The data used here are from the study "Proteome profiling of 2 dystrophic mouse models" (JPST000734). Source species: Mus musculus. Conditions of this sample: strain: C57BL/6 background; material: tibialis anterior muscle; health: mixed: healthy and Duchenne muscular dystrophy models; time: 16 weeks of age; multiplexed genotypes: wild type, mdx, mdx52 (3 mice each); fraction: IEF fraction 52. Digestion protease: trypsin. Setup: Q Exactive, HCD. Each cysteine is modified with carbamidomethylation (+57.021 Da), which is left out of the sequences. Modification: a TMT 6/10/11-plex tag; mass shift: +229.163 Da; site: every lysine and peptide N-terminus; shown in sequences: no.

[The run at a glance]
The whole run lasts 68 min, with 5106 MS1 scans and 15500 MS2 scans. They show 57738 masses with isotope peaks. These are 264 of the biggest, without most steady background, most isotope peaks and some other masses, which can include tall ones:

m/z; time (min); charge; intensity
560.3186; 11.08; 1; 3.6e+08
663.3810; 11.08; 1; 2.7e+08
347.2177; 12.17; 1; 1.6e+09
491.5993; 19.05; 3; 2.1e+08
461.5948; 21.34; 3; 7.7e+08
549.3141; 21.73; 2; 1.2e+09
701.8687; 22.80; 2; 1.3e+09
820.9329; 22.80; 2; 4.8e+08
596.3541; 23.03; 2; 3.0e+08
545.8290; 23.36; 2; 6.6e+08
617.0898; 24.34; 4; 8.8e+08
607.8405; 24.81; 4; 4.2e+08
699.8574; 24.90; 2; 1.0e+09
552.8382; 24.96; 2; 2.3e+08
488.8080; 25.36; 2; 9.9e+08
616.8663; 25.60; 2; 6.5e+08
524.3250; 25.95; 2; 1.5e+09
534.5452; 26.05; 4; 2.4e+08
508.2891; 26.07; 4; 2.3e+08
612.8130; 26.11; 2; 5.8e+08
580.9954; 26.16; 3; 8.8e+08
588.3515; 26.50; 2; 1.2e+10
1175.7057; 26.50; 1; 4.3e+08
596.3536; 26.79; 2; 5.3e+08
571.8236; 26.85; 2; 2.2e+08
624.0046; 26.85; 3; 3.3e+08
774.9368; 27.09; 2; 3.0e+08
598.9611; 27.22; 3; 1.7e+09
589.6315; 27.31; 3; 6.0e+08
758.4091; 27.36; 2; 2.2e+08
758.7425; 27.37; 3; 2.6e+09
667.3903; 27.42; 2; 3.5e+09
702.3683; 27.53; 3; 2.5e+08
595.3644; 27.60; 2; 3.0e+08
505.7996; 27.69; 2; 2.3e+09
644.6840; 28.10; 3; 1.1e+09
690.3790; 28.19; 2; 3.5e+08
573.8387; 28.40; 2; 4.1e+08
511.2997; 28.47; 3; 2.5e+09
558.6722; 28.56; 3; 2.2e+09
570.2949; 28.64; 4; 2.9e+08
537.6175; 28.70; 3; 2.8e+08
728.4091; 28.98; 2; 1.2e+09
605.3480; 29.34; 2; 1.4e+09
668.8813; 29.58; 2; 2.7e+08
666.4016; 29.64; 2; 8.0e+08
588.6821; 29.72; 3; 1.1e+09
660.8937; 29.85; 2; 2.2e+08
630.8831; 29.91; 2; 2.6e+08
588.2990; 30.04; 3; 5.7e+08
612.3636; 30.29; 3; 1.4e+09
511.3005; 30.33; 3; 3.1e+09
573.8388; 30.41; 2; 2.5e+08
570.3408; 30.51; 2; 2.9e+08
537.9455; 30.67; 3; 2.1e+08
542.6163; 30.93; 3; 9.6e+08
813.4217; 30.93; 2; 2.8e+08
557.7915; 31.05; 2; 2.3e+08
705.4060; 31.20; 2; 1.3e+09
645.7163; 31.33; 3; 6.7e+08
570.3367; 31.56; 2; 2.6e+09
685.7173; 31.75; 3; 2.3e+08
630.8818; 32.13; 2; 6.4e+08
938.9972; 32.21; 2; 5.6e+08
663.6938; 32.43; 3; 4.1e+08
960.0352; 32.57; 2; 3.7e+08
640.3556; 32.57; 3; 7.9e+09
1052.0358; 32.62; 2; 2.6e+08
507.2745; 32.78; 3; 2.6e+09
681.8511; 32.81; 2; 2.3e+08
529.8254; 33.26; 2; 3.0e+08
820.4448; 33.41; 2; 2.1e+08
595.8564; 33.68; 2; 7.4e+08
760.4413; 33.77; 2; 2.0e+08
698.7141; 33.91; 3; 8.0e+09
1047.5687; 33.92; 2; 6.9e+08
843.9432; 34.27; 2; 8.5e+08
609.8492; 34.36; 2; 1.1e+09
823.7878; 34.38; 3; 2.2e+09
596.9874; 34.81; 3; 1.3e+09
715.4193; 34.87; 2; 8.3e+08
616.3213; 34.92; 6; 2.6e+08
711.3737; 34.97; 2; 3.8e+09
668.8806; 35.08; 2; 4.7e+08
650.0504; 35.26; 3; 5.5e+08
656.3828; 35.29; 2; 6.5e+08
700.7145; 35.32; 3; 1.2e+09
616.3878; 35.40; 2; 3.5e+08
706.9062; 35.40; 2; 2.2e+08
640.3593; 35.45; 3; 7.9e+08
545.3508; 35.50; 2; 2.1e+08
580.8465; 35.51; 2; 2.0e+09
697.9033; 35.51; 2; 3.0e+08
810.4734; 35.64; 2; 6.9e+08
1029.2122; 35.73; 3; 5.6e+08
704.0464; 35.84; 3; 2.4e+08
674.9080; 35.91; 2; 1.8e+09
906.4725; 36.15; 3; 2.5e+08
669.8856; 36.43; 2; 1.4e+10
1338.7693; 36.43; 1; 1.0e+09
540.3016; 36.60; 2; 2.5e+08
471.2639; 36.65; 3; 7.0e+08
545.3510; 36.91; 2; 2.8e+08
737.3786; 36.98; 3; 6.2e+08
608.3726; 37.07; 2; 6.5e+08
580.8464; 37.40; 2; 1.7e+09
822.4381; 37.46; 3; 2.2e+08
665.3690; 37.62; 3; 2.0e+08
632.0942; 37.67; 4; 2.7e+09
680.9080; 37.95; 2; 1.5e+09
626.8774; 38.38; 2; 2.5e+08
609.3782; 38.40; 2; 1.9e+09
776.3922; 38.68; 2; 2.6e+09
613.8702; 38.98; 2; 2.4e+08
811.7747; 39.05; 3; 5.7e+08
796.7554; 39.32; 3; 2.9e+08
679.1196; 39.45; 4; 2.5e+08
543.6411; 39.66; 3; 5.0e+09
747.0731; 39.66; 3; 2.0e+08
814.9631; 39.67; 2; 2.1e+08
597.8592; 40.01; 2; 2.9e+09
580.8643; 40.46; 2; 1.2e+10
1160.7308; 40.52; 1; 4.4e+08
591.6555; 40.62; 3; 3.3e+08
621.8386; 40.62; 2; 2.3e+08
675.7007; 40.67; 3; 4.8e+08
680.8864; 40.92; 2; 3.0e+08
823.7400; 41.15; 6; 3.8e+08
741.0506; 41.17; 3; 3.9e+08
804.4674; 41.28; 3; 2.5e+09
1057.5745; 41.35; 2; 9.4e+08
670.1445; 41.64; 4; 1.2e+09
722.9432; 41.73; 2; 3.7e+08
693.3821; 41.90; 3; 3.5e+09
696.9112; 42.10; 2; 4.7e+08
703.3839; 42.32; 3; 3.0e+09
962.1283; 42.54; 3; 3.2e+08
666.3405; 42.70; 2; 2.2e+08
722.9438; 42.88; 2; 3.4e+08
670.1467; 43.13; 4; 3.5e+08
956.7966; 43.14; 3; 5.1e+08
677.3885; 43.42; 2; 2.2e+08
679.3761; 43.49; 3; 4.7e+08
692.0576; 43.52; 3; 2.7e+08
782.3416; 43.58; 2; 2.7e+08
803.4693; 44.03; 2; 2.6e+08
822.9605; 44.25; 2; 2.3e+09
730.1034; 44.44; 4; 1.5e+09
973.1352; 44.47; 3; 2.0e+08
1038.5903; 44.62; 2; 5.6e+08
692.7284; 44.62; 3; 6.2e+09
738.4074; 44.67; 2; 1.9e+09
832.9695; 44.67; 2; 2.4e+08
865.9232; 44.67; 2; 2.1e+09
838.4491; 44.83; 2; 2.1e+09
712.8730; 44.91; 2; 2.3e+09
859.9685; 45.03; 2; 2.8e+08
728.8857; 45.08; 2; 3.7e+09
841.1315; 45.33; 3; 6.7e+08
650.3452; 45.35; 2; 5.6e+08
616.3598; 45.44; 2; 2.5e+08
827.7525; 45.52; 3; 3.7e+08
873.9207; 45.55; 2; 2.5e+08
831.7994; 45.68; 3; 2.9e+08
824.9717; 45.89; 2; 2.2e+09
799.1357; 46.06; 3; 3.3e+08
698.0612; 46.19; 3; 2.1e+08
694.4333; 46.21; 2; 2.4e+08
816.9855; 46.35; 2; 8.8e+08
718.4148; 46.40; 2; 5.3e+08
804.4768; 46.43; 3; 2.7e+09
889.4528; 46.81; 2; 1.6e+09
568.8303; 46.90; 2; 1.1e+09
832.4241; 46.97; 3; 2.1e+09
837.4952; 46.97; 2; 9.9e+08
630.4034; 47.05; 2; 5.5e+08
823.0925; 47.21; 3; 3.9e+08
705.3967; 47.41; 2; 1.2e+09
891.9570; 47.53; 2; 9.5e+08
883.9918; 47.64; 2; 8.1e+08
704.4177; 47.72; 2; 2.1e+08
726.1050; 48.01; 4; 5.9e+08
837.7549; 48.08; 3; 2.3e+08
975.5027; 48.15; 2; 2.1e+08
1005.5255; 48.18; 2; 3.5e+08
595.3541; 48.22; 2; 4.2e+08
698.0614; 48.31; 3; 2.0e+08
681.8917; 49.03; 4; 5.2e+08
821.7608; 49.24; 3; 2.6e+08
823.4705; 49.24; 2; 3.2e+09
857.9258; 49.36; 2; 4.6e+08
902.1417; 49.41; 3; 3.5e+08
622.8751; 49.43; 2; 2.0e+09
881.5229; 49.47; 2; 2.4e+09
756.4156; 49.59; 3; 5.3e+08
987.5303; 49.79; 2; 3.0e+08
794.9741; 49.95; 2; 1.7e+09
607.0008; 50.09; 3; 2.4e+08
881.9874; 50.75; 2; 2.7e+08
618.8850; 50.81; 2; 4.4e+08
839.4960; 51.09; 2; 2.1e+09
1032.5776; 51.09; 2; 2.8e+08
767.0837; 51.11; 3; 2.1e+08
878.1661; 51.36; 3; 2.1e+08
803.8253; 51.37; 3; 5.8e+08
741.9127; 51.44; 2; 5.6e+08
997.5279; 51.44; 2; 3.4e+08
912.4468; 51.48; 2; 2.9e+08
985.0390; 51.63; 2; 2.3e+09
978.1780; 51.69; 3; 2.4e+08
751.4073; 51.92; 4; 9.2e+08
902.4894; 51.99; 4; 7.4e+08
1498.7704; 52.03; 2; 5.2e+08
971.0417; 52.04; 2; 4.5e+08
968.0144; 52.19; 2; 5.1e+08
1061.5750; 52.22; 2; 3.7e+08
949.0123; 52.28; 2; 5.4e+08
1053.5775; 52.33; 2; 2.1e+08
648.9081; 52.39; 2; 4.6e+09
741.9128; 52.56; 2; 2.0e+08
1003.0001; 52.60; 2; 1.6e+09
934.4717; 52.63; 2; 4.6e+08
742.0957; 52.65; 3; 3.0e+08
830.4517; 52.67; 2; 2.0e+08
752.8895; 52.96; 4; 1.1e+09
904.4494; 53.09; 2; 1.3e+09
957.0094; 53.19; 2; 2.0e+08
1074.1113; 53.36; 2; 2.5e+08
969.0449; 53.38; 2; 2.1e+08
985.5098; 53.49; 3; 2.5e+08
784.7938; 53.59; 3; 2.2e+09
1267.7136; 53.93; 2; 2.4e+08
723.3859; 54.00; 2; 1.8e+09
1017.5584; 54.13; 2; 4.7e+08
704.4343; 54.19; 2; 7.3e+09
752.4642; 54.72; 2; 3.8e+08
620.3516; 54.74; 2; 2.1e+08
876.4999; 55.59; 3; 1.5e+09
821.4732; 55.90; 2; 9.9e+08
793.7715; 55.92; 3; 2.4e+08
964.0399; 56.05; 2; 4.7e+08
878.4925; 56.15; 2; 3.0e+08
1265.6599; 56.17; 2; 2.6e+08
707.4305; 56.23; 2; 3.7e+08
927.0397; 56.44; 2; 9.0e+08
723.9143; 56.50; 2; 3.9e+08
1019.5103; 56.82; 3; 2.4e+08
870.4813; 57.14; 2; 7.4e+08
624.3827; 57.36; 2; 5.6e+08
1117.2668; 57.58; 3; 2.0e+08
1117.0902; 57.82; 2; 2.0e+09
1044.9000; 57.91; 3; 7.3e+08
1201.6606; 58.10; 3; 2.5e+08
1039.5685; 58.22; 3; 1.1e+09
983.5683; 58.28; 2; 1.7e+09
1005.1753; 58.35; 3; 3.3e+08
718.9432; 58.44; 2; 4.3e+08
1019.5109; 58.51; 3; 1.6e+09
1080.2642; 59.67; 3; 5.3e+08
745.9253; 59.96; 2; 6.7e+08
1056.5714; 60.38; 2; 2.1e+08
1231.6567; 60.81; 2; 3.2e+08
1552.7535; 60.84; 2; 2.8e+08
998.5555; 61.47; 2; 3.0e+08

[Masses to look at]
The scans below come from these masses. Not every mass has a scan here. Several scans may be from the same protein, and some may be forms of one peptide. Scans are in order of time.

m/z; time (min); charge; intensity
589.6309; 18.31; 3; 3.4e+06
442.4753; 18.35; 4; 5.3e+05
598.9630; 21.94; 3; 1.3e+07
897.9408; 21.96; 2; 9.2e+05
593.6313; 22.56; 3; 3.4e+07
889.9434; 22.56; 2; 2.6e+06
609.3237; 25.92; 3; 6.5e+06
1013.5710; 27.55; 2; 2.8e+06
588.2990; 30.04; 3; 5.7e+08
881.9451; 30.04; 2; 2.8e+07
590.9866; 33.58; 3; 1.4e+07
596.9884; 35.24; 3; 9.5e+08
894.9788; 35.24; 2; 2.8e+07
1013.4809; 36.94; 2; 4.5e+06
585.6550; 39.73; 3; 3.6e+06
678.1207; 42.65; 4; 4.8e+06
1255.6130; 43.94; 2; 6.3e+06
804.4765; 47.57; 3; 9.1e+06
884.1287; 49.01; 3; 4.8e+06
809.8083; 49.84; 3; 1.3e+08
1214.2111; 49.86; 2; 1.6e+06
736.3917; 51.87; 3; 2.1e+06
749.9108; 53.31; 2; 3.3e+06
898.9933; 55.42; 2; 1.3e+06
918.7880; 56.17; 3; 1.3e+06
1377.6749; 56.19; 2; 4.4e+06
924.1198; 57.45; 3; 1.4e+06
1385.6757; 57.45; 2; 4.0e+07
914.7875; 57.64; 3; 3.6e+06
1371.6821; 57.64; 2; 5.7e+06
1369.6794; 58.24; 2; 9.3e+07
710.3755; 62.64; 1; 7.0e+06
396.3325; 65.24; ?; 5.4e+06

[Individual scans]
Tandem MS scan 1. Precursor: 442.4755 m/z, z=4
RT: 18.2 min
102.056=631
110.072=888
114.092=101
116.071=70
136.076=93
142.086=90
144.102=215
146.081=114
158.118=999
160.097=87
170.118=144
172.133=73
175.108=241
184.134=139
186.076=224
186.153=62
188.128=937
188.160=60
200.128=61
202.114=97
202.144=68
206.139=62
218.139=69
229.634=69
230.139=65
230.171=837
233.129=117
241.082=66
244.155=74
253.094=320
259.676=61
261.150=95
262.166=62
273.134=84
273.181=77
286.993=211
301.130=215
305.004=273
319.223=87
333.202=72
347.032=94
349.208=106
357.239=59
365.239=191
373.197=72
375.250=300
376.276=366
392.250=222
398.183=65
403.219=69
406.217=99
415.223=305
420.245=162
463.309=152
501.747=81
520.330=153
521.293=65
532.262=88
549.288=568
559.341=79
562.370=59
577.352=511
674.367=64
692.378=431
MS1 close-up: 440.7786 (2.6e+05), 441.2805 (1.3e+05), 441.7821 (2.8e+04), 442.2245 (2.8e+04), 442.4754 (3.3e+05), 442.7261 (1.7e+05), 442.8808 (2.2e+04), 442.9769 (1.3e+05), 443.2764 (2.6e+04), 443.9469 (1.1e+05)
Best match: W[Trp->Kynurenin]EEPYHDGGSK (good)
Protein: Titin (Ttn, A2ASS6)
Assigned peaks:
102.056,imm. E
110.072,imm. H
136.076,imm. Y
230.171,whole tag
376.276,y1
392.250,a1
398.183,int. PYH
406.217,y6-H2O^2+
415.223,y6^2+
420.245,b1
463.309,y2
520.330,y3
521.293,a2
549.288,b2
559.341,y4-H2O
577.352,y4
674.367,y5-H2O
692.378,y5

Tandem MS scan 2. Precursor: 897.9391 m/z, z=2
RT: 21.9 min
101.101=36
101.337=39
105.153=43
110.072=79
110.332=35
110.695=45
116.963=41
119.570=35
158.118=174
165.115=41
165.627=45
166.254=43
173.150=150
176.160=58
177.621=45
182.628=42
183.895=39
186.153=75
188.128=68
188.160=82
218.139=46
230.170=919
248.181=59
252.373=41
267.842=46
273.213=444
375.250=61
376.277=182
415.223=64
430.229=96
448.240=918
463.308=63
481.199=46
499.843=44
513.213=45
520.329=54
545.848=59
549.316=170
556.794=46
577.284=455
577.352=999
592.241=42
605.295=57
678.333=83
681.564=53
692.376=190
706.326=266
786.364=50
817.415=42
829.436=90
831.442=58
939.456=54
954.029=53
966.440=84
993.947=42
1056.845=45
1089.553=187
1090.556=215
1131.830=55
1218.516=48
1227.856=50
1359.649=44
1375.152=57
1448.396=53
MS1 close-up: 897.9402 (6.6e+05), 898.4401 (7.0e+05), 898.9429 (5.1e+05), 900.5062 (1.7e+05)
Relative to scan 1, the neutral mass is about 27.99 Da heavier. Recurring here: that scan's y1, y2, y3, y4, y5 and y6^2+. Shifted by that mass: that scan's b1 to 448.240, b2 to 577.284.
Best match: W[Dioxidation]EEPYHDGGSK (good)
Protein: Titin (Ttn, A2ASS6)
Assigned peaks:
110.072,imm. H
230.170,whole tag
376.277,y1
415.223,y6^2+
448.240,b1
463.308,y2
513.213,int. PYHD
520.329,y3
577.284,b2
577.352,y4
678.333,a3
692.376,y5
706.326,b3
829.436,y6
966.440,b5
1089.553,y8
1090.556,y8 13C
1218.516,b7

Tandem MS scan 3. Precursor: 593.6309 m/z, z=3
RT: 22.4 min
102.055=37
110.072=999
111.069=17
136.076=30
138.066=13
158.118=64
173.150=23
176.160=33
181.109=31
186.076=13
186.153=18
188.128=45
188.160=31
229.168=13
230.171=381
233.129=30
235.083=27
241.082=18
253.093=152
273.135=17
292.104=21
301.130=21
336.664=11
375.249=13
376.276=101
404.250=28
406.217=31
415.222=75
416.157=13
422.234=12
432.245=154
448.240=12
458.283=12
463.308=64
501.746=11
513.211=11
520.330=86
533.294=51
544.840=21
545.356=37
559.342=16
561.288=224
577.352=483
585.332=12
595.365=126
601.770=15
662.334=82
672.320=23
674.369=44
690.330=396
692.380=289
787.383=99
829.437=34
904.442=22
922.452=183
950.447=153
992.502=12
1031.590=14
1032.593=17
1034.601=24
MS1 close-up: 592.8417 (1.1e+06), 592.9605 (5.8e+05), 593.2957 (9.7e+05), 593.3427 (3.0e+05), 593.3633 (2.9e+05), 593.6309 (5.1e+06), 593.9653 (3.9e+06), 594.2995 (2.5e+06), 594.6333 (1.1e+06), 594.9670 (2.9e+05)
Against scan 1, this peptide measures about 12.00 Da heavier. The peaks in common include that scan's y1, y2, y3, y4, y5 and y6^2+. Shifted by that mass: that scan's b1 to 432.245, b2 to 561.288.
Best match: W[Oxidation]EEPYHDGGSK (good)
Protein: Titin (Ttn, A2ASS6)
Assigned peaks:
102.055,imm. E
110.072,imm. H
136.076,imm. Y
230.171,whole tag
253.093,int. HD
273.135,int. YH-CO
301.130,int. YH
376.276,y1
404.250,a1
406.217,y6-H2O^2+
415.222,y6^2+
416.157,int. YHD
432.245,b1
463.308,y2
513.211,int. PYHD
520.330,y3
533.294,a2
559.342,y4-H2O
561.288,b2
577.352,y4
601.770,b7^2+
662.334,a3
672.320,b3-H2O
674.369,y5-H2O
690.330,b3
692.380,y5
787.383,b4
829.437,y6
922.452,a5
950.447,b5
992.502,y7

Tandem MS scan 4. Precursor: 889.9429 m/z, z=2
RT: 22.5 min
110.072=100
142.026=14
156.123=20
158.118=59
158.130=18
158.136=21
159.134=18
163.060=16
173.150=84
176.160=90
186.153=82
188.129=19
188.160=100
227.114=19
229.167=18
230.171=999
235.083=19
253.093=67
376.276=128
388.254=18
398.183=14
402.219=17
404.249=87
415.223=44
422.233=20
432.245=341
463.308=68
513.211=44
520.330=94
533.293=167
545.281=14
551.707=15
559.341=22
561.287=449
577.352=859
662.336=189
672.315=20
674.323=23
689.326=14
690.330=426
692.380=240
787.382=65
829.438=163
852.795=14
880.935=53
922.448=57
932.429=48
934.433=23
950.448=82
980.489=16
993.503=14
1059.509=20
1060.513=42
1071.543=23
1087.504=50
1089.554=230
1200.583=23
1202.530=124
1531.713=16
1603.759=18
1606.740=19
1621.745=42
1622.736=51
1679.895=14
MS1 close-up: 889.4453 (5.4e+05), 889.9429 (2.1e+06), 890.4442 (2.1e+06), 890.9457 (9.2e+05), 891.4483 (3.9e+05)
The same neutral mass as scan 3, in a different charge state and at about the same time. Shared peaks include scan 3's b5, y1, y2, y3, y4, y5, y6 and y6^2+.
Best match: W[Oxidation]EEPYHDGGSK (good)
Protein: Titin (Ttn, A2ASS6)
Assigned peaks:
110.072,imm. H
230.171,whole tag
253.093,int. HD
376.276,y1
398.183,int. PYH
404.249,a1
415.223,y6^2+
432.245,b1
463.308,y2
513.211,int. PYHD
520.330,y3
533.293,a2
545.281,y8^2+
559.341,y4-H2O
561.287,b2
577.352,y4
662.336,a3
672.315,b3-H2O
674.323,y10^2+
690.330,b3
692.380,y5
787.382,b4
829.438,y6
880.935,prec-H2O^2+
922.448,a5
932.429,b5-H2O
950.448,b5
1059.509,a6
1071.543,y8-H2O
1087.504,b6
1089.554,y8
1200.583,y9-H2O
1202.530,b7

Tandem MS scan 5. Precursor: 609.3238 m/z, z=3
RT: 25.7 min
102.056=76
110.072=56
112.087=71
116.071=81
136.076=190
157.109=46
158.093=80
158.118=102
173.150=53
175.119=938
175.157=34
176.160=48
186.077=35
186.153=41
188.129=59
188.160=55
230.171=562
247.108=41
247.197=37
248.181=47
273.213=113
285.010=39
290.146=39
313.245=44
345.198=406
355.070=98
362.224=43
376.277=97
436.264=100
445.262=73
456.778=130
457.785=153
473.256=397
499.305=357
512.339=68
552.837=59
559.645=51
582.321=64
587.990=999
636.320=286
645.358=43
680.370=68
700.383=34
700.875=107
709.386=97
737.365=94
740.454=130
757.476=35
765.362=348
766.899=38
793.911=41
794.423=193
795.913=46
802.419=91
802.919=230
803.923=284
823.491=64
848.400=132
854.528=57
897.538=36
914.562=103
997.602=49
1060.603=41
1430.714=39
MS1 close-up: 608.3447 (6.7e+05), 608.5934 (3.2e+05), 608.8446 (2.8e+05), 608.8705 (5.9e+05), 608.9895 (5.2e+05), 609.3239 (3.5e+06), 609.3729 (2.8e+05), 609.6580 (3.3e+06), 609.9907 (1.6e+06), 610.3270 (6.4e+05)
Best match: DQYEM[Oxidation]PGKLDR (firm)
Protein: Titin (Ttn, A2ASS6)
Assigned peaks:
102.056,imm. E
112.087,imm. R-NH3
136.076,imm. Y
157.109,y1-H2O
158.093,y1-NH3
175.119,y1
230.171,whole tag
290.146,y2
345.198,b1
445.262,a2
457.785,y6^2+
473.256,b2
512.339,int. PGK
587.990,prec-CH4SO^3+
636.320,b3
737.365,a4
740.454,int. PGKLD
765.362,b4
848.400,b5-CH4SO
897.538,y6-NH3
914.562,y6
997.602,y7-CH4SO

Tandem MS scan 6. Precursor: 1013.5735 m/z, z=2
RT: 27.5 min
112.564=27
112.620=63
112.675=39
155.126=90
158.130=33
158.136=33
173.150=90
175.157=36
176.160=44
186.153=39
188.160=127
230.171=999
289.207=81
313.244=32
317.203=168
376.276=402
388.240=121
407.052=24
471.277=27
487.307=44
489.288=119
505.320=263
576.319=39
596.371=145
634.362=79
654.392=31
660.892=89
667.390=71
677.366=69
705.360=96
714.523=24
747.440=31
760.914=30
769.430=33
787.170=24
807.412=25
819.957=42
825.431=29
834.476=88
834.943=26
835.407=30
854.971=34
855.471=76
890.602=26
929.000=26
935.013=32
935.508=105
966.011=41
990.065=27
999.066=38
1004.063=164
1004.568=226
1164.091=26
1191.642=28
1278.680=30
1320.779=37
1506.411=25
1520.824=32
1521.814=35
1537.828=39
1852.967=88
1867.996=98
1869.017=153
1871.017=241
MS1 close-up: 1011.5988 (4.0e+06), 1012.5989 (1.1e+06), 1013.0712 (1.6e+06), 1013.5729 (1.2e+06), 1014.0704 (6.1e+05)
Best match: SATSEEKSLEEK with an M+1 precursor (firm)
Protein: Titin (Ttn, A2ASS6)
Assigned peaks:
230.171,whole tag
289.207,a1
317.203,b1
376.276,y1
388.240,b2
471.277,b3-H2O
487.307,y2-H2O
489.288,b3
505.320,y2
576.319,b4
596.371,y6^2+
634.362,y3
660.892,y7^2+
677.366,a5
705.360,b5
747.440,y4
760.914,b10^2+
825.431,b11^2+
834.476,y5
854.971,y11^2+
855.471,y11^2+ 13C
1004.063,prec-H2O^2+
1004.568,prec-H2O^2+ 13C
1320.779,y7
1520.824,b10
1521.814,b10 13C

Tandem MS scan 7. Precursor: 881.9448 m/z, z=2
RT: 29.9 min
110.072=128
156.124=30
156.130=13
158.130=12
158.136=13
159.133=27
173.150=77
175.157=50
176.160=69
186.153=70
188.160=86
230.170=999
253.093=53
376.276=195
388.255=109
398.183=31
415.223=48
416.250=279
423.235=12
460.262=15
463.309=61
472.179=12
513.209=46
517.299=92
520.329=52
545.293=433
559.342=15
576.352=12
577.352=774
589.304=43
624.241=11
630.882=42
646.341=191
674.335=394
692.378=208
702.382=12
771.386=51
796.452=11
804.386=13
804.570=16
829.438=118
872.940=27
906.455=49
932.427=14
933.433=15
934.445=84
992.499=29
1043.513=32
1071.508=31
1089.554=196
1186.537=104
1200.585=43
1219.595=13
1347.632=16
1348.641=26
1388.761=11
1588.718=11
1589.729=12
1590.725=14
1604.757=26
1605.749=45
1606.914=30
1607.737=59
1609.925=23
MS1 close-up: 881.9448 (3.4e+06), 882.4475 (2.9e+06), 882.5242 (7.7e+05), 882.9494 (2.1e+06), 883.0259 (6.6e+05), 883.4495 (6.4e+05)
Compared with scan 1, this peptide measures about 4.00 Da lighter. Recurring here: scan 1's y1, y2, y3, y4, y5 and y6^2+. Shifted by that mass: scan 1's b1 to 416.250, b2 to 545.293.
Best match: WEEPYHDGGSK (firm)
Protein: Titin (Ttn, A2ASS6)
Assigned peaks:
110.072,imm. H
230.170,whole tag
253.093,int. HD
376.276,y1
388.255,a1
398.183,int. PYH
415.223,y6^2+
416.250,b1
463.309,y2
513.209,int. PYHD
517.299,a2
520.329,y3
545.293,b2
559.342,y4-H2O
577.352,y4
646.341,a3
674.335,b3
692.378,y5
771.386,b4
829.438,y6
872.940,prec-H2O^2+
906.455,a5
934.445,b5
992.499,y7
1043.513,a6
1071.508,b6
1089.554,y8
1186.537,b7
1200.585,y9-H2O
1347.632,y10
1348.641,y10 13C

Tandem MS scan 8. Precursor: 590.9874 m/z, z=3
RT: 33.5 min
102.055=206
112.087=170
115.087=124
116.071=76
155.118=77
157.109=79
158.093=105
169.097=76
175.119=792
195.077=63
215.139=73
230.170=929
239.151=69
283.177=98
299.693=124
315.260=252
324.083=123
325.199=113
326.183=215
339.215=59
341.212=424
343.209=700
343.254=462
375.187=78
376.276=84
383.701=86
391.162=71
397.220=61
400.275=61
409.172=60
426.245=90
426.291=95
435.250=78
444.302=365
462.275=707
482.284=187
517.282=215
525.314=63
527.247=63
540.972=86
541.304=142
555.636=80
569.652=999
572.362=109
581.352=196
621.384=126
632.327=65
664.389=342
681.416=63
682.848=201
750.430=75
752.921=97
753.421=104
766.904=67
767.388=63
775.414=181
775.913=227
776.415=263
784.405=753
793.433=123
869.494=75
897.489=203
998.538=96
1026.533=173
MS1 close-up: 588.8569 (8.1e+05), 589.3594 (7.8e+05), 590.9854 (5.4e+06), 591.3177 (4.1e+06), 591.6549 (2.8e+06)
Best match: LTQD[Dehydrated]DLEM[Oxidation]VRPAR (tentative); or LTQDD[Dehydrated]LEM[Oxidation]VRPAR (tentative)
Protein: Titin (Ttn, A2ASS6)
Assigned peaks under the best match:
102.055,imm. E
112.087,imm. R-NH3
157.109,y1-H2O
158.093,y1-NH3
175.119,y1
230.170,whole tag
299.693,y5^2+
315.260,a1
325.199,y3-H2O
326.183,y3-NH3
343.209,y3
343.254,b1
426.291,b2-H2O
444.302,b2
482.284,y4-NH3
569.652,prec-CH4SO^3+
572.362,b3
581.352,y5-NH3
681.416,y6-CH4SO
784.405,b5
869.494,a6
897.489,b6
998.538,a7
1026.533,b7

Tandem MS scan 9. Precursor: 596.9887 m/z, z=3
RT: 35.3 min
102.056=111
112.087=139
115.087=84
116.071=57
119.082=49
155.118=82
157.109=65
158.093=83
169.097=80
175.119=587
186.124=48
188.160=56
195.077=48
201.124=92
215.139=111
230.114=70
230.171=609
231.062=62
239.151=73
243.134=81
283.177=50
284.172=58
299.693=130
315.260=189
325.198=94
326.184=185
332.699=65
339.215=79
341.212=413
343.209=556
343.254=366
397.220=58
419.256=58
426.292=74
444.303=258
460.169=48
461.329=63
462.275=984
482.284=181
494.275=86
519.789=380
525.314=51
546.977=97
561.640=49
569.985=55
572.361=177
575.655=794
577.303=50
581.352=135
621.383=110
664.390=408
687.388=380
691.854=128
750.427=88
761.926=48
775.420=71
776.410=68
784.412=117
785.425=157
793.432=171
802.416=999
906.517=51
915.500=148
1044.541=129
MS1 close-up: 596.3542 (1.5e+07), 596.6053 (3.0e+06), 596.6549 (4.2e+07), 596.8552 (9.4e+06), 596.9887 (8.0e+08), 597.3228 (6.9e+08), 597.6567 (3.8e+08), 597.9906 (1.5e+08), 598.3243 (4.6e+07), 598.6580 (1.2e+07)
Best match: LTQDDLEM[Oxidation]VRPAR (firm)
Protein: Titin (Ttn, A2ASS6)
Assigned peaks:
102.056,imm. E
112.087,imm. R-NH3
157.109,y1-H2O
158.093,y1-NH3
169.097,int. PA
175.119,y1
215.139,int. LE-CO
230.114,int. TQ
230.171,whole tag
231.062,int. DD
243.134,int. LE
299.693,y5^2+
315.260,a1
325.198,y3-H2O
326.184,y3-NH3
343.209,y3
343.254,b1
426.292,b2-H2O
444.303,b2
460.169,int. TQDD
462.275,y8-CH4SO^2+
482.284,y4-NH3
494.275,y8^2+
572.361,b3
575.655,prec-CH4SO^3+
581.352,y5-NH3
687.388,b4
784.412,b5-H2O
802.416,b5
915.500,b6
1044.541,b7

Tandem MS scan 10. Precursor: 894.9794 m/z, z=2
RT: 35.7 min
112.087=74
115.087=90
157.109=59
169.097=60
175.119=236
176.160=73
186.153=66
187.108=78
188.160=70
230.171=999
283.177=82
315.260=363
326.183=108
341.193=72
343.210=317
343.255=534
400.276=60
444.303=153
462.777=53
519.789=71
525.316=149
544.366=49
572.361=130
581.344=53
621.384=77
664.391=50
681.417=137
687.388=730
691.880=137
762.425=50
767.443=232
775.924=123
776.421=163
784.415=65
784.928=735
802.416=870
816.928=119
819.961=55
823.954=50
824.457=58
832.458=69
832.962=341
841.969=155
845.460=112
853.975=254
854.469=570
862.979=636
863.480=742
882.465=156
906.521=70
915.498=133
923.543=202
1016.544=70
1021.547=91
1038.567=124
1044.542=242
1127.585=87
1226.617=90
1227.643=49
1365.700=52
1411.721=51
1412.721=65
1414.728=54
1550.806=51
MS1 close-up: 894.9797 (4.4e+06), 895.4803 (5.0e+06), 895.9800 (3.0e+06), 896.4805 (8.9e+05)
Same neutral mass as scan 9, in a different charge state and at about the same time. Recurring here: that scan's b2, b3, b4, b5, b6, b7, y1 and y3.
Best match: LTQDDLEM[Oxidation]VRPAR (firm)
Protein: Titin (Ttn, A2ASS6)
Assigned peaks:
112.087,imm. R-NH3
157.109,y1-H2O
175.119,y1
230.171,whole tag
315.260,a1
326.183,y3-NH3
343.210,y3
343.255,b1
444.303,b2
544.366,a3
572.361,b3
681.417,y6-CH4SO
687.388,b4
802.416,b5
862.979,prec-CH4SO^2+
863.480,prec-CH4SO^2+ 13C
915.498,b6
923.543,y8-CH4SO
1016.544,a7
1038.567,y9-CH4SO
1044.542,b7
1127.585,b8-CH4SO

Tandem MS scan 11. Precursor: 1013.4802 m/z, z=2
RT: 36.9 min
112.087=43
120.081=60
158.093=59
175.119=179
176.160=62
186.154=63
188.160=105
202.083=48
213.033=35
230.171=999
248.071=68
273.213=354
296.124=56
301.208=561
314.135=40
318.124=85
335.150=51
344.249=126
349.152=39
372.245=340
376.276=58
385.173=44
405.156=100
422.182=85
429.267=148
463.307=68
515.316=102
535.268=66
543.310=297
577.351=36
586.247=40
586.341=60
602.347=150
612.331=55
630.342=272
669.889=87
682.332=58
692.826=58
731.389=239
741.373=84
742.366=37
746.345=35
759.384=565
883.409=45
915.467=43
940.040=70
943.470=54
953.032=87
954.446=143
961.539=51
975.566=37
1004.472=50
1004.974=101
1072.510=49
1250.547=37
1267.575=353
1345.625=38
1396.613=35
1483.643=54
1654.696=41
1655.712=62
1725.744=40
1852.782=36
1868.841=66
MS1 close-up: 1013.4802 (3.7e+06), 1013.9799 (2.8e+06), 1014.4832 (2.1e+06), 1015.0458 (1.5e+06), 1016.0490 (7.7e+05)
Best match: AAGNSEPSEASNFISCR (firm)
Protein: Titin (Ttn, A2ASS6)
Assigned peaks:
112.087,imm. R-NH3
120.081,imm. F
158.093,y1-NH3
175.119,y1
202.083,int. NS
230.171,whole tag
248.071,int. SC
273.213,a1
296.124,int. SEP-H2O
301.208,b1
314.135,int. SEP
318.124,y2-NH3
335.150,y2
344.249,a2
349.152,int. SNF
372.245,b2
385.173,int. PSEA
405.156,y3-NH3
422.182,y3
429.267,b3
515.316,a4
535.268,y4
543.310,b4
586.247,int. PSEASN
602.347,a5
612.331,b5-H2O
630.342,b5
682.332,y5
731.389,a6
741.373,b6-H2O
759.384,b6
883.409,y7
943.470,b8
954.446,y8
1004.472,prec-H2O^2+
1004.974,prec-NH3^2+
1072.510,b9
1250.547,y11-NH3
1267.575,y11
1396.613,y12
1483.643,y13
1725.744,y16

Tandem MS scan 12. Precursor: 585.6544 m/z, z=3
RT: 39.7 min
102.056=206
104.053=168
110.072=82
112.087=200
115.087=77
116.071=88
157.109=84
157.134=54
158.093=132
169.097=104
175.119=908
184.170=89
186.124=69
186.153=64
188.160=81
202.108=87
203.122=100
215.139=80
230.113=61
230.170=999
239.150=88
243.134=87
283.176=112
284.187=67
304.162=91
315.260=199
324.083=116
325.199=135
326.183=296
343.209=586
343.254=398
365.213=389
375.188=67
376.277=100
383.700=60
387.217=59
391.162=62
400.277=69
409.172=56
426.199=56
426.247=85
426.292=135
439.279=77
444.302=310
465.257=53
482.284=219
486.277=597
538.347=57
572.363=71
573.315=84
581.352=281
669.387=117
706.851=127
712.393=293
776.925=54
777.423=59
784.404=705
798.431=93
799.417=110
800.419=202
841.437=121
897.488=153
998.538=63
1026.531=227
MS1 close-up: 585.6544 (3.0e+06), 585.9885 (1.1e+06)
Compared with scan 10, the neutral mass is about 34.00 Da lighter. The peaks in common include that scan's b1, b2, b3, y1 and y3.
Best match: LTQD[Dehydrated]DLEMVRPAR (fair); or LTQDD[Dehydrated]LEMVRPAR (speculative)
Protein: Titin (Ttn, A2ASS6)
Assigned peaks under the best match:
102.056,imm. E
104.053,imm. M
112.087,imm. R-NH3
157.109,y1-H2O
158.093,y1-NH3
169.097,int. PA
175.119,y1
215.139,int. LE-CO
230.113,int. TQ
230.170,whole tag
243.134,int. LE
315.260,a1
325.199,y3-H2O
326.183,y3-NH3
343.209,y3
343.254,b1
365.213,y6^2+
387.217,int. MVR
426.292,b2-H2O
444.302,b2
482.284,y4-NH3
486.277,y8^2+
572.363,b3
581.352,y5-NH3
706.851,y12^2+
712.393,y6-NH3
784.404,b5
841.437,y7-NH3
897.488,b6
998.538,a7
1026.531,b7

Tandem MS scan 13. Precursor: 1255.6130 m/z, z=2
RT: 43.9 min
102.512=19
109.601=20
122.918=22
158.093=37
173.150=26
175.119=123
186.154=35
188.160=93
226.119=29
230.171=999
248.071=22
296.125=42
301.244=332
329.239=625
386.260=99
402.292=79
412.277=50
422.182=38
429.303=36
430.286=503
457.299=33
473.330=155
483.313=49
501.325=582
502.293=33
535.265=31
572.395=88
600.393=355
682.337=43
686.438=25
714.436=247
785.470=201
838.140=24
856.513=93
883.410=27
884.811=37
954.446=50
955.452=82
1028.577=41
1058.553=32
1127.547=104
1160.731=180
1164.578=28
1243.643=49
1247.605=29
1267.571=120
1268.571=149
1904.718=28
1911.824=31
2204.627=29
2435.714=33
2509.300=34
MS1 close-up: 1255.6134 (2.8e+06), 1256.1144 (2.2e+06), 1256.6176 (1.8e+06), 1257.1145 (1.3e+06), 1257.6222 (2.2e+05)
Compared with scan 11, this peptide measures about 484.27 Da heavier. Shared peaks include scan 11's y1, y3, y4, y5, y7, y8 and y11. Shifted by that mass: that scan's b1 to 785.470 (b6 here), b2 to 856.513 (b7 here), b6 to 1243.643 (b11 here).
Best match: VTAVNAAGNSEPSEASNFISCR (firm)
Protein: Titin (Ttn, A2ASS6)
Assigned peaks:
158.093,y1-NH3
175.119,y1
230.171,whole tag
248.071,int. SC
301.244,a1
329.239,b1
402.292,a2
412.277,b2-H2O
422.182,y3
430.286,b2
473.330,a3
483.313,b3-H2O
501.325,b3
535.265,y4
572.395,a4
600.393,b4
682.337,y5
686.438,a5
714.436,b5
785.470,b6
856.513,b7
883.410,y7
954.446,y8
1243.643,b11
1267.571,y11
1268.571,y11 13C

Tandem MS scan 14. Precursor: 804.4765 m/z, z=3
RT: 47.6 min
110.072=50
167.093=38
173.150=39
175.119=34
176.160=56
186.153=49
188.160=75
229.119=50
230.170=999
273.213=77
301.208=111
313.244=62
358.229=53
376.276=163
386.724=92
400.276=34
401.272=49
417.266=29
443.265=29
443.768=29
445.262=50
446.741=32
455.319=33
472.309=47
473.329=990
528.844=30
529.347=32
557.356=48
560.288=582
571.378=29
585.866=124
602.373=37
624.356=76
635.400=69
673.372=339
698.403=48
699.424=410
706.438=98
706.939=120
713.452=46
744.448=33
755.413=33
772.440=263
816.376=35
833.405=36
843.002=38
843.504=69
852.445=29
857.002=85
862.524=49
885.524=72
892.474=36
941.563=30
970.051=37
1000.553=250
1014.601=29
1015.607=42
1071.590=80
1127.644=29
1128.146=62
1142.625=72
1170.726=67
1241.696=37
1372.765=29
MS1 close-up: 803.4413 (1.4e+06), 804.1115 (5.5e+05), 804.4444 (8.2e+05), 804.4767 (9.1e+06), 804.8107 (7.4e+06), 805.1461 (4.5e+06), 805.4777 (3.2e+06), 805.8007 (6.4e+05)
Best match: AGSDLVLDAAVGGKPEPK (firm)
Protein: Titin (Ttn, A2ASS6)
Assigned peaks:
229.119,int. DL
230.170,whole tag
273.213,a1
301.208,b1
358.229,b2
376.276,y1
417.266,a3
445.262,b3
455.319,y2-H2O
472.309,int. GGK
473.329,y2
528.844,y5^2+
529.347,y5^2+ 13C
557.356,y6^2+
560.288,b4
571.378,int. VGGK
585.866,y7^2+
602.373,y3
635.400,y8^2+
673.372,b5
699.424,y4
706.438,y10^2+
706.939,y10^2+ 13C
744.448,a6
772.440,b6
857.002,b14^2+
885.524,b7
970.051,b16^2+
1000.553,b8
1071.590,b9
1142.625,b10
1170.726,y7
1241.696,b11

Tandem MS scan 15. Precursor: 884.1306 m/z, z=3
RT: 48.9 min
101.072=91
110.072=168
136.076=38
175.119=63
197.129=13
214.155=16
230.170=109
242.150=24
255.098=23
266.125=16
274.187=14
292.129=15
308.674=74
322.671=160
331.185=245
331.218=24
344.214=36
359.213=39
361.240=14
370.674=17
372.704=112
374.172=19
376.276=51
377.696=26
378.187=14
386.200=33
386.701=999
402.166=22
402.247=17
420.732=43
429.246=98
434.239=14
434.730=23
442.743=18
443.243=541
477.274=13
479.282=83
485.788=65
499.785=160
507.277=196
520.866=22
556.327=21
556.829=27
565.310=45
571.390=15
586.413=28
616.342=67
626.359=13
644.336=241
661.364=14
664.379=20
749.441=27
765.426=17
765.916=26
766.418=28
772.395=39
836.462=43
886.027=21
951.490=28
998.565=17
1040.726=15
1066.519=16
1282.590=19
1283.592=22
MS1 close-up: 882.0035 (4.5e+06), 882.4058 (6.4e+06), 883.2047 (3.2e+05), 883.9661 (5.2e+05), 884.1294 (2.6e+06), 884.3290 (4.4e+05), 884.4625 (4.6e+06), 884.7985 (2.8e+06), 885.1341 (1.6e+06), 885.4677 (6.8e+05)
Best match: GGYHQLIIASVTDDDATVYQVR (firm)
Protein: Titin (Ttn, A2ASS6)
Assigned peaks:
101.072,imm. Q
110.072,imm. H
136.076,imm. Y
175.119,y1
214.155,int. QL-CO
230.170,whole tag
242.150,int. QL
266.125,int. HQ
274.187,y2
292.129,int. YQ
322.671,b4^2+
344.214,b2
377.696,b5-H2O^2+
378.187,b5-NH3^2+
386.701,b5^2+
402.247,y3
434.239,b6-H2O^2+
434.730,b6-NH3^2+
443.243,b6^2+
479.282,a3
499.785,b7^2+
507.277,b3
556.327,b8^2+
556.829,b8^2+ 13C
565.310,y4
616.342,a4
626.359,b10-H2O^2+
644.336,b4
664.379,y5
765.426,y6
772.395,b5
836.462,y7
951.490,y8
998.565,b7
1066.519,y9
1282.590,y11
1283.592,y11 13C

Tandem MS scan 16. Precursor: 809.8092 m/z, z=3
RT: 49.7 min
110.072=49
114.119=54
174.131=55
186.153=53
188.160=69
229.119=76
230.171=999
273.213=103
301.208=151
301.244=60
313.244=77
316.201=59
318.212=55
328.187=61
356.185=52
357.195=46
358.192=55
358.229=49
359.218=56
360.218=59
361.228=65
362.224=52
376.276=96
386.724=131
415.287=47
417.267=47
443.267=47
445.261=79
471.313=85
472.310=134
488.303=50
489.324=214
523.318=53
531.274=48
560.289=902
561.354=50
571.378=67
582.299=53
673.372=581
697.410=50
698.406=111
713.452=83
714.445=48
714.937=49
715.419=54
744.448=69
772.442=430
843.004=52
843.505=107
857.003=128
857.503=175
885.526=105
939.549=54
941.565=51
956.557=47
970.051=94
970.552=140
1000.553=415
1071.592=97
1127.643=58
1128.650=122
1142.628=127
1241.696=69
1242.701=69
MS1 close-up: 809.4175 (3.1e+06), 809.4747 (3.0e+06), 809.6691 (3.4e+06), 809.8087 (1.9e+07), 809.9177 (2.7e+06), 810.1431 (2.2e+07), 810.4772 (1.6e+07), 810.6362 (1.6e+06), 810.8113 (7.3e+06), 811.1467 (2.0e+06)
Against scan 14, the neutral mass is about 16.00 Da heavier. Recurring here: scan 14's b7, b8, b9, b10, b11, b14^2+, b16^2+ and y1. Moved by the same mass: that scan's y2 to 489.324, y4 to 715.419.
Best match: AGSDLVLDAAVGGKPEP[Oxidation]K (good)
Protein: Titin (Ttn, A2ASS6)
Assigned peaks:
229.119,int. DL
230.171,whole tag
273.213,a1
301.208,b1
328.187,int. DLV
358.229,b2
376.276,y1
415.287,int. GK
417.267,a3
445.261,b3
471.313,y2-H2O
472.310,int. GGK
489.324,y2
560.289,b4
571.378,int. VGGK
673.372,b5
697.410,y4-H2O
715.419,y4
744.448,a6
772.442,b6
857.003,b14^2+
857.503,b14^2+ 13C
885.526,b7
970.051,b16^2+
970.552,b16^2+ 13C
1000.553,b8
1071.592,b9
1142.628,b10
1241.696,b11
1242.701,b11 13C

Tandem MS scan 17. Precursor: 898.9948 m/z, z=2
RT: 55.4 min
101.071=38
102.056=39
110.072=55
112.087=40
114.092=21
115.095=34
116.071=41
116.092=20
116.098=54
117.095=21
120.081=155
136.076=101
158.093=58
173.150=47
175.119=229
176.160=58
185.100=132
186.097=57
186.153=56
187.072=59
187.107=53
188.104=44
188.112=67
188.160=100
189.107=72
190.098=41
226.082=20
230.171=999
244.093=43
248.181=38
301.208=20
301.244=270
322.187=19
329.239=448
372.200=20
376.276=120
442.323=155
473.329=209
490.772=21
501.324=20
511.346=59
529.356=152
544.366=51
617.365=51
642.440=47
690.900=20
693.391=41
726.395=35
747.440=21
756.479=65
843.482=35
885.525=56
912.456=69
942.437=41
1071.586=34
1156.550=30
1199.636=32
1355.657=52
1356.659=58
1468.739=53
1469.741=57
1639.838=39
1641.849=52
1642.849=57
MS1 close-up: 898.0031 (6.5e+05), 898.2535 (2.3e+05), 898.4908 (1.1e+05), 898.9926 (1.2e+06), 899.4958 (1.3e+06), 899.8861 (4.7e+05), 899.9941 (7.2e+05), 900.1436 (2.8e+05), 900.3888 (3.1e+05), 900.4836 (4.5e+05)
Best match: VISLNEGEQYLFR (firm)
Protein: Titin (Ttn, A2ASS6)
Assigned peaks:
101.071,imm. Q
102.056,imm. E
112.087,imm. R-NH3
120.081,imm. F
136.076,imm. Y
158.093,y1-NH3
175.119,y1
230.171,whole tag
301.244,a1
322.187,y2
329.239,b1
442.323,b2
511.346,b3-H2O
529.356,b3
642.440,b4
726.395,y5
756.479,b5
885.525,b6
912.456,y7
1071.586,b8
1199.636,b9
1355.657,y11
1356.659,y11 13C
1468.739,y12
1469.741,y12 13C

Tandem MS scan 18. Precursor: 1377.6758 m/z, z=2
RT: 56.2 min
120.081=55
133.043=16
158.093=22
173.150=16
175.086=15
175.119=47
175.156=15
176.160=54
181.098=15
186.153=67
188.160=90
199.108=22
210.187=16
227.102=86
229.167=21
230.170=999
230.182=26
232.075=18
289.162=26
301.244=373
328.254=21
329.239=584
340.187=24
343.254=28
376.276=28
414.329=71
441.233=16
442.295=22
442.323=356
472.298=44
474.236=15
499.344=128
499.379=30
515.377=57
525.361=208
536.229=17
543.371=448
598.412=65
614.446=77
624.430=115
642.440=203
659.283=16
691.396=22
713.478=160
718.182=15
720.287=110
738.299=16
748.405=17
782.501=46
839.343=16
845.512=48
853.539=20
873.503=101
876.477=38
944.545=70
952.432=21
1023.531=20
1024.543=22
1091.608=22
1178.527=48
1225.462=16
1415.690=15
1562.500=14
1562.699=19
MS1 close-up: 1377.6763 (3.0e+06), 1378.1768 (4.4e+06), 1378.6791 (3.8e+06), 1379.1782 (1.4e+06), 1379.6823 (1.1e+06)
Best match: VLTVACAFTGEPTPEITW[Oxidation]SCGGR (good)
Protein: Titin (Ttn, A2ASS6)
Assigned peaks:
120.081,imm. F
133.043,imm. C(cam)
158.093,y1-NH3
175.119,y1
181.098,int. PT-H2O
199.108,int. PT
227.102,int. EP
230.170,whole tag
232.075,int. AC
289.162,y3
301.244,a1
329.239,b1
340.187,int. PEI
414.329,a2
441.233,int. TPEI
442.323,b2
515.377,a3
525.361,b3-H2O
536.229,y5
543.371,b3
614.446,a4
624.430,b4-H2O
642.440,b4
713.478,b5
720.287,y6-H2O
738.299,y6
839.343,y7
845.512,a6
873.503,b6
944.545,b7
952.432,y8
1091.608,b8
1178.527,y10
1562.699,y14

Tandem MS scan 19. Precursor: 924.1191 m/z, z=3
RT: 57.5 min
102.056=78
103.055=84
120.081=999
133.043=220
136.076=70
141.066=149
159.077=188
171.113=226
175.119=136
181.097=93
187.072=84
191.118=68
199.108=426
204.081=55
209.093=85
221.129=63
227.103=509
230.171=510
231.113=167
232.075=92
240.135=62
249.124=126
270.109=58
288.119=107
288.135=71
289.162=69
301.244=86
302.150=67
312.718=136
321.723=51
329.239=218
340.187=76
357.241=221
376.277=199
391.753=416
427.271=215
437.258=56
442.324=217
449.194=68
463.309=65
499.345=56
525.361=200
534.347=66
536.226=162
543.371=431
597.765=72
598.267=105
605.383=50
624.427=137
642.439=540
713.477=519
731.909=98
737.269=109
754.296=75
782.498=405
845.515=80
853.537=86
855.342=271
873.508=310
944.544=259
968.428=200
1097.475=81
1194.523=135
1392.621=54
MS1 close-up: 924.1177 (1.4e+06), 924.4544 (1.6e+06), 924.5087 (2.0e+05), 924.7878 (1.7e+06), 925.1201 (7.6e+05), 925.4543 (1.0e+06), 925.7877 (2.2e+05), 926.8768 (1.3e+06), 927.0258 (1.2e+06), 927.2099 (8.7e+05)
Relative to scan 18, the neutral mass is about 16.00 Da heavier. The peaks in common include that scan's b3, b4, b5, b6, b7, y1, y3 and y5. Moved by the same mass: scan 18's y6 to 754.296, y7 to 855.342, y8 to 968.428, y10 to 1194.523.
Best match: VLTVACAFTGEPTPEITW[Dioxidation]SCGGR (good)
Protein: Titin (Ttn, A2ASS6)
Assigned peaks:
102.056,imm. E
120.081,imm. F
133.043,imm. C(cam)
141.066,int. TG-H2O
159.077,int. TG
171.113,int. VA
175.119,y1
181.097,int. PT-H2O
187.072,int. GE
199.108,int. PT
204.081,int. AC-CO
209.093,int. EP-H2O
221.129,int. FT-CO
227.103,int. EP
230.171,whole tag
231.113,int. FT-H2O
232.075,int. AC
249.124,int. FT
270.109,int. TGE-H2O
288.119,int. TGE
289.162,y3
301.244,a1
329.239,b1
340.187,int. PEI
442.324,b2
449.194,y4
525.361,b3-H2O
536.226,y5
543.371,b3
597.765,y10^2+
598.267,y10^2+ 13C
624.427,b4-H2O
642.439,b4
713.477,b5
737.269,y6-NH3
754.296,y6
845.515,a6
855.342,y7
873.508,b6
944.544,b7
968.428,y8
1097.475,y9
1194.523,y10
1392.621,y12

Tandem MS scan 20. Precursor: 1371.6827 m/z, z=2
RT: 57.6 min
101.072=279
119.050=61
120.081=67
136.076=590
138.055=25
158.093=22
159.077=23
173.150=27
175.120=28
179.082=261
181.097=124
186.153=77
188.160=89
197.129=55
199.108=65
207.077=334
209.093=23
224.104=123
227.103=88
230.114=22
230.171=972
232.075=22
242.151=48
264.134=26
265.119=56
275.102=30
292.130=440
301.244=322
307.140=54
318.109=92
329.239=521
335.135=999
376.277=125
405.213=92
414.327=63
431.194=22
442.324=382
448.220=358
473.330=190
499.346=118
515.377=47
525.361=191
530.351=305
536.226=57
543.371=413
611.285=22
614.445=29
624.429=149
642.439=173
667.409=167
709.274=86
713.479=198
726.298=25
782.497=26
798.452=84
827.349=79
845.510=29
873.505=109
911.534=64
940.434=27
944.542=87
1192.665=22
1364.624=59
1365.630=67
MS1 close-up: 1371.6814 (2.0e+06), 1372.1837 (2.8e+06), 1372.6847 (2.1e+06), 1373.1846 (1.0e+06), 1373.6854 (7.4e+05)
Compared with scan 18, this peptide measures about 11.99 Da lighter. Shared peaks include that scan's b2, b3, b4, b5, b6, b7, y1 and y5. Shifted by that mass: that scan's y6 to 726.298, y7 to 827.349, y8 to 940.434.
Best match: VLTVACAFTGEPTPEITW[Trp->Kynurenin]SCGGR (good)
Protein: Titin (Ttn, A2ASS6)
Assigned peaks:
120.081,imm. F
158.093,y1-NH3
175.120,y1
230.171,whole tag
301.244,a1
329.239,b1
405.213,int. ITW[Trp->Kynurenin]
414.327,a2
442.324,b2
515.377,a3
525.361,b3-H2O
536.226,y5
543.371,b3
614.445,a4
624.429,b4-H2O
642.439,b4
709.274,y6-NH3
713.479,b5
726.298,y6
827.349,y7
845.510,a6
873.505,b6
940.434,y8
944.542,b7
1192.665,b9
1364.624,y12
1365.630,y12 13C

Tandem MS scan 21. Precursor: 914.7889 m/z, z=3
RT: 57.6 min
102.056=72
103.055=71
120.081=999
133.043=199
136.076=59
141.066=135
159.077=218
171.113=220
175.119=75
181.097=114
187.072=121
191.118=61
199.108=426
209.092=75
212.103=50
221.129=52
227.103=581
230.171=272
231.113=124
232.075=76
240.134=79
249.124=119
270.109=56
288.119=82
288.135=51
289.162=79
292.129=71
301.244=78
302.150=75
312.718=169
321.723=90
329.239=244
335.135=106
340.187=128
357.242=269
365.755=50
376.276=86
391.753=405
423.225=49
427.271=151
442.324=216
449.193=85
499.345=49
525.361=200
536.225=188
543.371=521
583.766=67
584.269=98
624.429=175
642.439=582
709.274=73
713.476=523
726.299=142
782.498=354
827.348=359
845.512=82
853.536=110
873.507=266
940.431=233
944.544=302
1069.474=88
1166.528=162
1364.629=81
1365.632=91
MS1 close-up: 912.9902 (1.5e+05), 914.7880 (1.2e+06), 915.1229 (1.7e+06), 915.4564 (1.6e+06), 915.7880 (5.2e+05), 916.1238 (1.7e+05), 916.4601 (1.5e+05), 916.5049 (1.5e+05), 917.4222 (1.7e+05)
The same neutral mass as scan 20, in a different charge state and at about the same time. The peaks in common include scan 20's b6, b7, y1, y5, y6, y7, y8 and y12.
Best match: VLTVACAFTGEPTPEITW[Trp->Kynurenin]SCGGR (good)
Protein: Titin (Ttn, A2ASS6)
Assigned peaks:
102.056,imm. E
120.081,imm. F
133.043,imm. C(cam)
141.066,int. TG-H2O
159.077,int. TG
171.113,int. VA
175.119,y1
181.097,int. PT-H2O
187.072,int. GE
199.108,int. PT
209.092,int. EP-H2O
221.129,int. FT-CO
227.103,int. EP
230.171,whole tag
231.113,int. FT-H2O
232.075,int. AC
249.124,int. FT
270.109,int. TGE-H2O
288.119,int. TGE
289.162,y3
292.129,int. TW[Trp->Kynurenin]
301.244,a1
329.239,b1
340.187,int. PEI
442.324,b2
449.193,y4
525.361,b3-H2O
536.225,y5
543.371,b3
583.766,y10^2+
624.429,b4-H2O
642.439,b4
709.274,y6-NH3
713.476,b5
726.299,y6
827.348,y7
845.512,a6
873.507,b6
940.431,y8
944.544,b7
1069.474,y9
1166.528,y10
1364.629,y12
1365.632,y12 13C

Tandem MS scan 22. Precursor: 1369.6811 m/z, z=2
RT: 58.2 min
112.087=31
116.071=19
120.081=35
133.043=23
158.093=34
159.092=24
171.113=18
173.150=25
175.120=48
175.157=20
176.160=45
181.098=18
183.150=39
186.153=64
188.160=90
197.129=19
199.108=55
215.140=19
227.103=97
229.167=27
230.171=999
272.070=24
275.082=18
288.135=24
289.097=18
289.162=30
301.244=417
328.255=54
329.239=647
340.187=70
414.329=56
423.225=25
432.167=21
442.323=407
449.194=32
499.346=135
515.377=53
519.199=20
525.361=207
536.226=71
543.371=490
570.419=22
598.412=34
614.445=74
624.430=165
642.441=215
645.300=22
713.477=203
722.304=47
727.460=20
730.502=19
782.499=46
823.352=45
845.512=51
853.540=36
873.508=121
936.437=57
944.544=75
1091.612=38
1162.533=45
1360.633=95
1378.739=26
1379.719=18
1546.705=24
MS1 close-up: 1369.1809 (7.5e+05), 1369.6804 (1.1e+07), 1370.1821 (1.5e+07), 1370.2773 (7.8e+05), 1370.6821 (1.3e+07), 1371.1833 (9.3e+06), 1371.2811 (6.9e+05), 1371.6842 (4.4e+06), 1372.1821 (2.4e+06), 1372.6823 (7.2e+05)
Against scan 21, this peptide measures about 4.00 Da lighter. Shared peaks include that scan's b4, b5, b6, b7, y1, y3, y4 and y5. Shifted by that mass: scan 21's y6 to 722.304, y7 to 823.352, y8 to 936.437, y10 to 1162.533, y12 to 1360.633.
Best match: VLTVACAFTGEPTPEITWSCGGR (firm)
Protein: Titin (Ttn, A2ASS6)
Assigned peaks:
112.087,imm. R-NH3
120.081,imm. F
133.043,imm. C(cam)
158.093,y1-NH3
159.092,imm. W
171.113,int. VA
175.120,y1
181.098,int. PT-H2O
197.129,int. LT-H2O
199.108,int. PT
215.140,int. LT
227.103,int. EP
230.171,whole tag
275.082,int. CGG
288.135,int. TW
289.162,y3
301.244,a1
329.239,b1
340.187,int. PEI
414.329,a2
432.167,y4-NH3
442.323,b2
449.194,y4
515.377,a3
519.199,y5-NH3
525.361,b3-H2O
536.226,y5
543.371,b3
614.445,a4
624.430,b4-H2O
642.441,b4
713.477,b5
722.304,y6
823.352,y7
845.512,a6
873.508,b6
936.437,y8
944.544,b7
1091.612,b8
1162.533,y10
1360.633,y12
1378.739,b11
1546.705,y14

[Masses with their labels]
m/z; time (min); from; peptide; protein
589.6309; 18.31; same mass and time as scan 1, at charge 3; W[Trp->Kynurenin]EEPYHDGGSK; Ttn
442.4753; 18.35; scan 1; W[Trp->Kynurenin]EEPYHDGGSK; Ttn
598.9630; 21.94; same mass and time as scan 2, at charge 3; W[Dioxidation]EEPYHDGGSK; Ttn
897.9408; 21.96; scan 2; W[Dioxidation]EEPYHDGGSK; Ttn
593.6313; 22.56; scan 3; W[Oxidation]EEPYHDGGSK; Ttn
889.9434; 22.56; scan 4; W[Oxidation]EEPYHDGGSK; Ttn
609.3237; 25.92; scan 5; DQYEM[Oxidation]PGKLDR; Ttn
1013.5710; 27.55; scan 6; SATSEEKSLEEK with an M+1 precursor; Ttn
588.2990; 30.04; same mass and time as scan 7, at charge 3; WEEPYHDGGSK; Ttn
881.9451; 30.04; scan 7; WEEPYHDGGSK; Ttn
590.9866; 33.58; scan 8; LTQD[Dehydrated]DLEM[Oxidation]VRPAR (site uncertain); Ttn
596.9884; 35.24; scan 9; LTQDDLEM[Oxidation]VRPAR; Ttn
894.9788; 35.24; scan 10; LTQDDLEM[Oxidation]VRPAR; Ttn
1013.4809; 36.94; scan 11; AAGNSEPSEASNFISCR; Ttn
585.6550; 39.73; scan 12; LTQD[Dehydrated]DLEMVRPAR (site uncertain); Ttn
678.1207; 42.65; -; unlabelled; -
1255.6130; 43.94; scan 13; VTAVNAAGNSEPSEASNFISCR; Ttn
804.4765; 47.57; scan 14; AGSDLVLDAAVGGKPEPK; Ttn
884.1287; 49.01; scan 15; GGYHQLIIASVTDDDATVYQVR; Ttn
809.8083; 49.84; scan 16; AGSDLVLDAAVGGKPEP[Oxidation]K; Ttn
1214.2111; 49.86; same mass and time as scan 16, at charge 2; AGSDLVLDAAVGGKPEP[Oxidation]K; Ttn
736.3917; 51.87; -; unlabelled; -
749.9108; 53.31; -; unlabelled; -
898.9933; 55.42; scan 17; VISLNEGEQYLFR; Ttn
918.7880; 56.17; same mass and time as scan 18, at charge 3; VLTVACAFTGEPTPEITW[Oxidation]SCGGR; Ttn
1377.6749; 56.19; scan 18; VLTVACAFTGEPTPEITW[Oxidation]SCGGR; Ttn
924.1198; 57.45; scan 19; VLTVACAFTGEPTPEITW[Dioxidation]SCGGR; Ttn
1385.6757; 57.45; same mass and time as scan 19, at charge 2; VLTVACAFTGEPTPEITW[Dioxidation]SCGGR; Ttn
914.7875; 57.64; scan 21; VLTVACAFTGEPTPEITW[Trp->Kynurenin]SCGGR; Ttn
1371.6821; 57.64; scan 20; VLTVACAFTGEPTPEITW[Trp->Kynurenin]SCGGR; Ttn
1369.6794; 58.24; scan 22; VLTVACAFTGEPTPEITWSCGGR; Ttn
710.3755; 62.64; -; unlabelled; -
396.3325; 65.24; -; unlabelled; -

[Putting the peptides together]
- Scans 1, 2, 3, 4, 5, 6, 7, 8, 9, 10, 11, 12, 13, 14, 15, 16, 17, 18, 19, 20, 21 and 22: 10 peptides of Titin (Ttn, A2ASS6). These scans cover residues 30650-30660, 30850-30867, 31104-31125, 31485-31497, 32771-32792, 33796-33806, 33844-33856, 34327-34338 and 35134-35156 of its 35213 residues.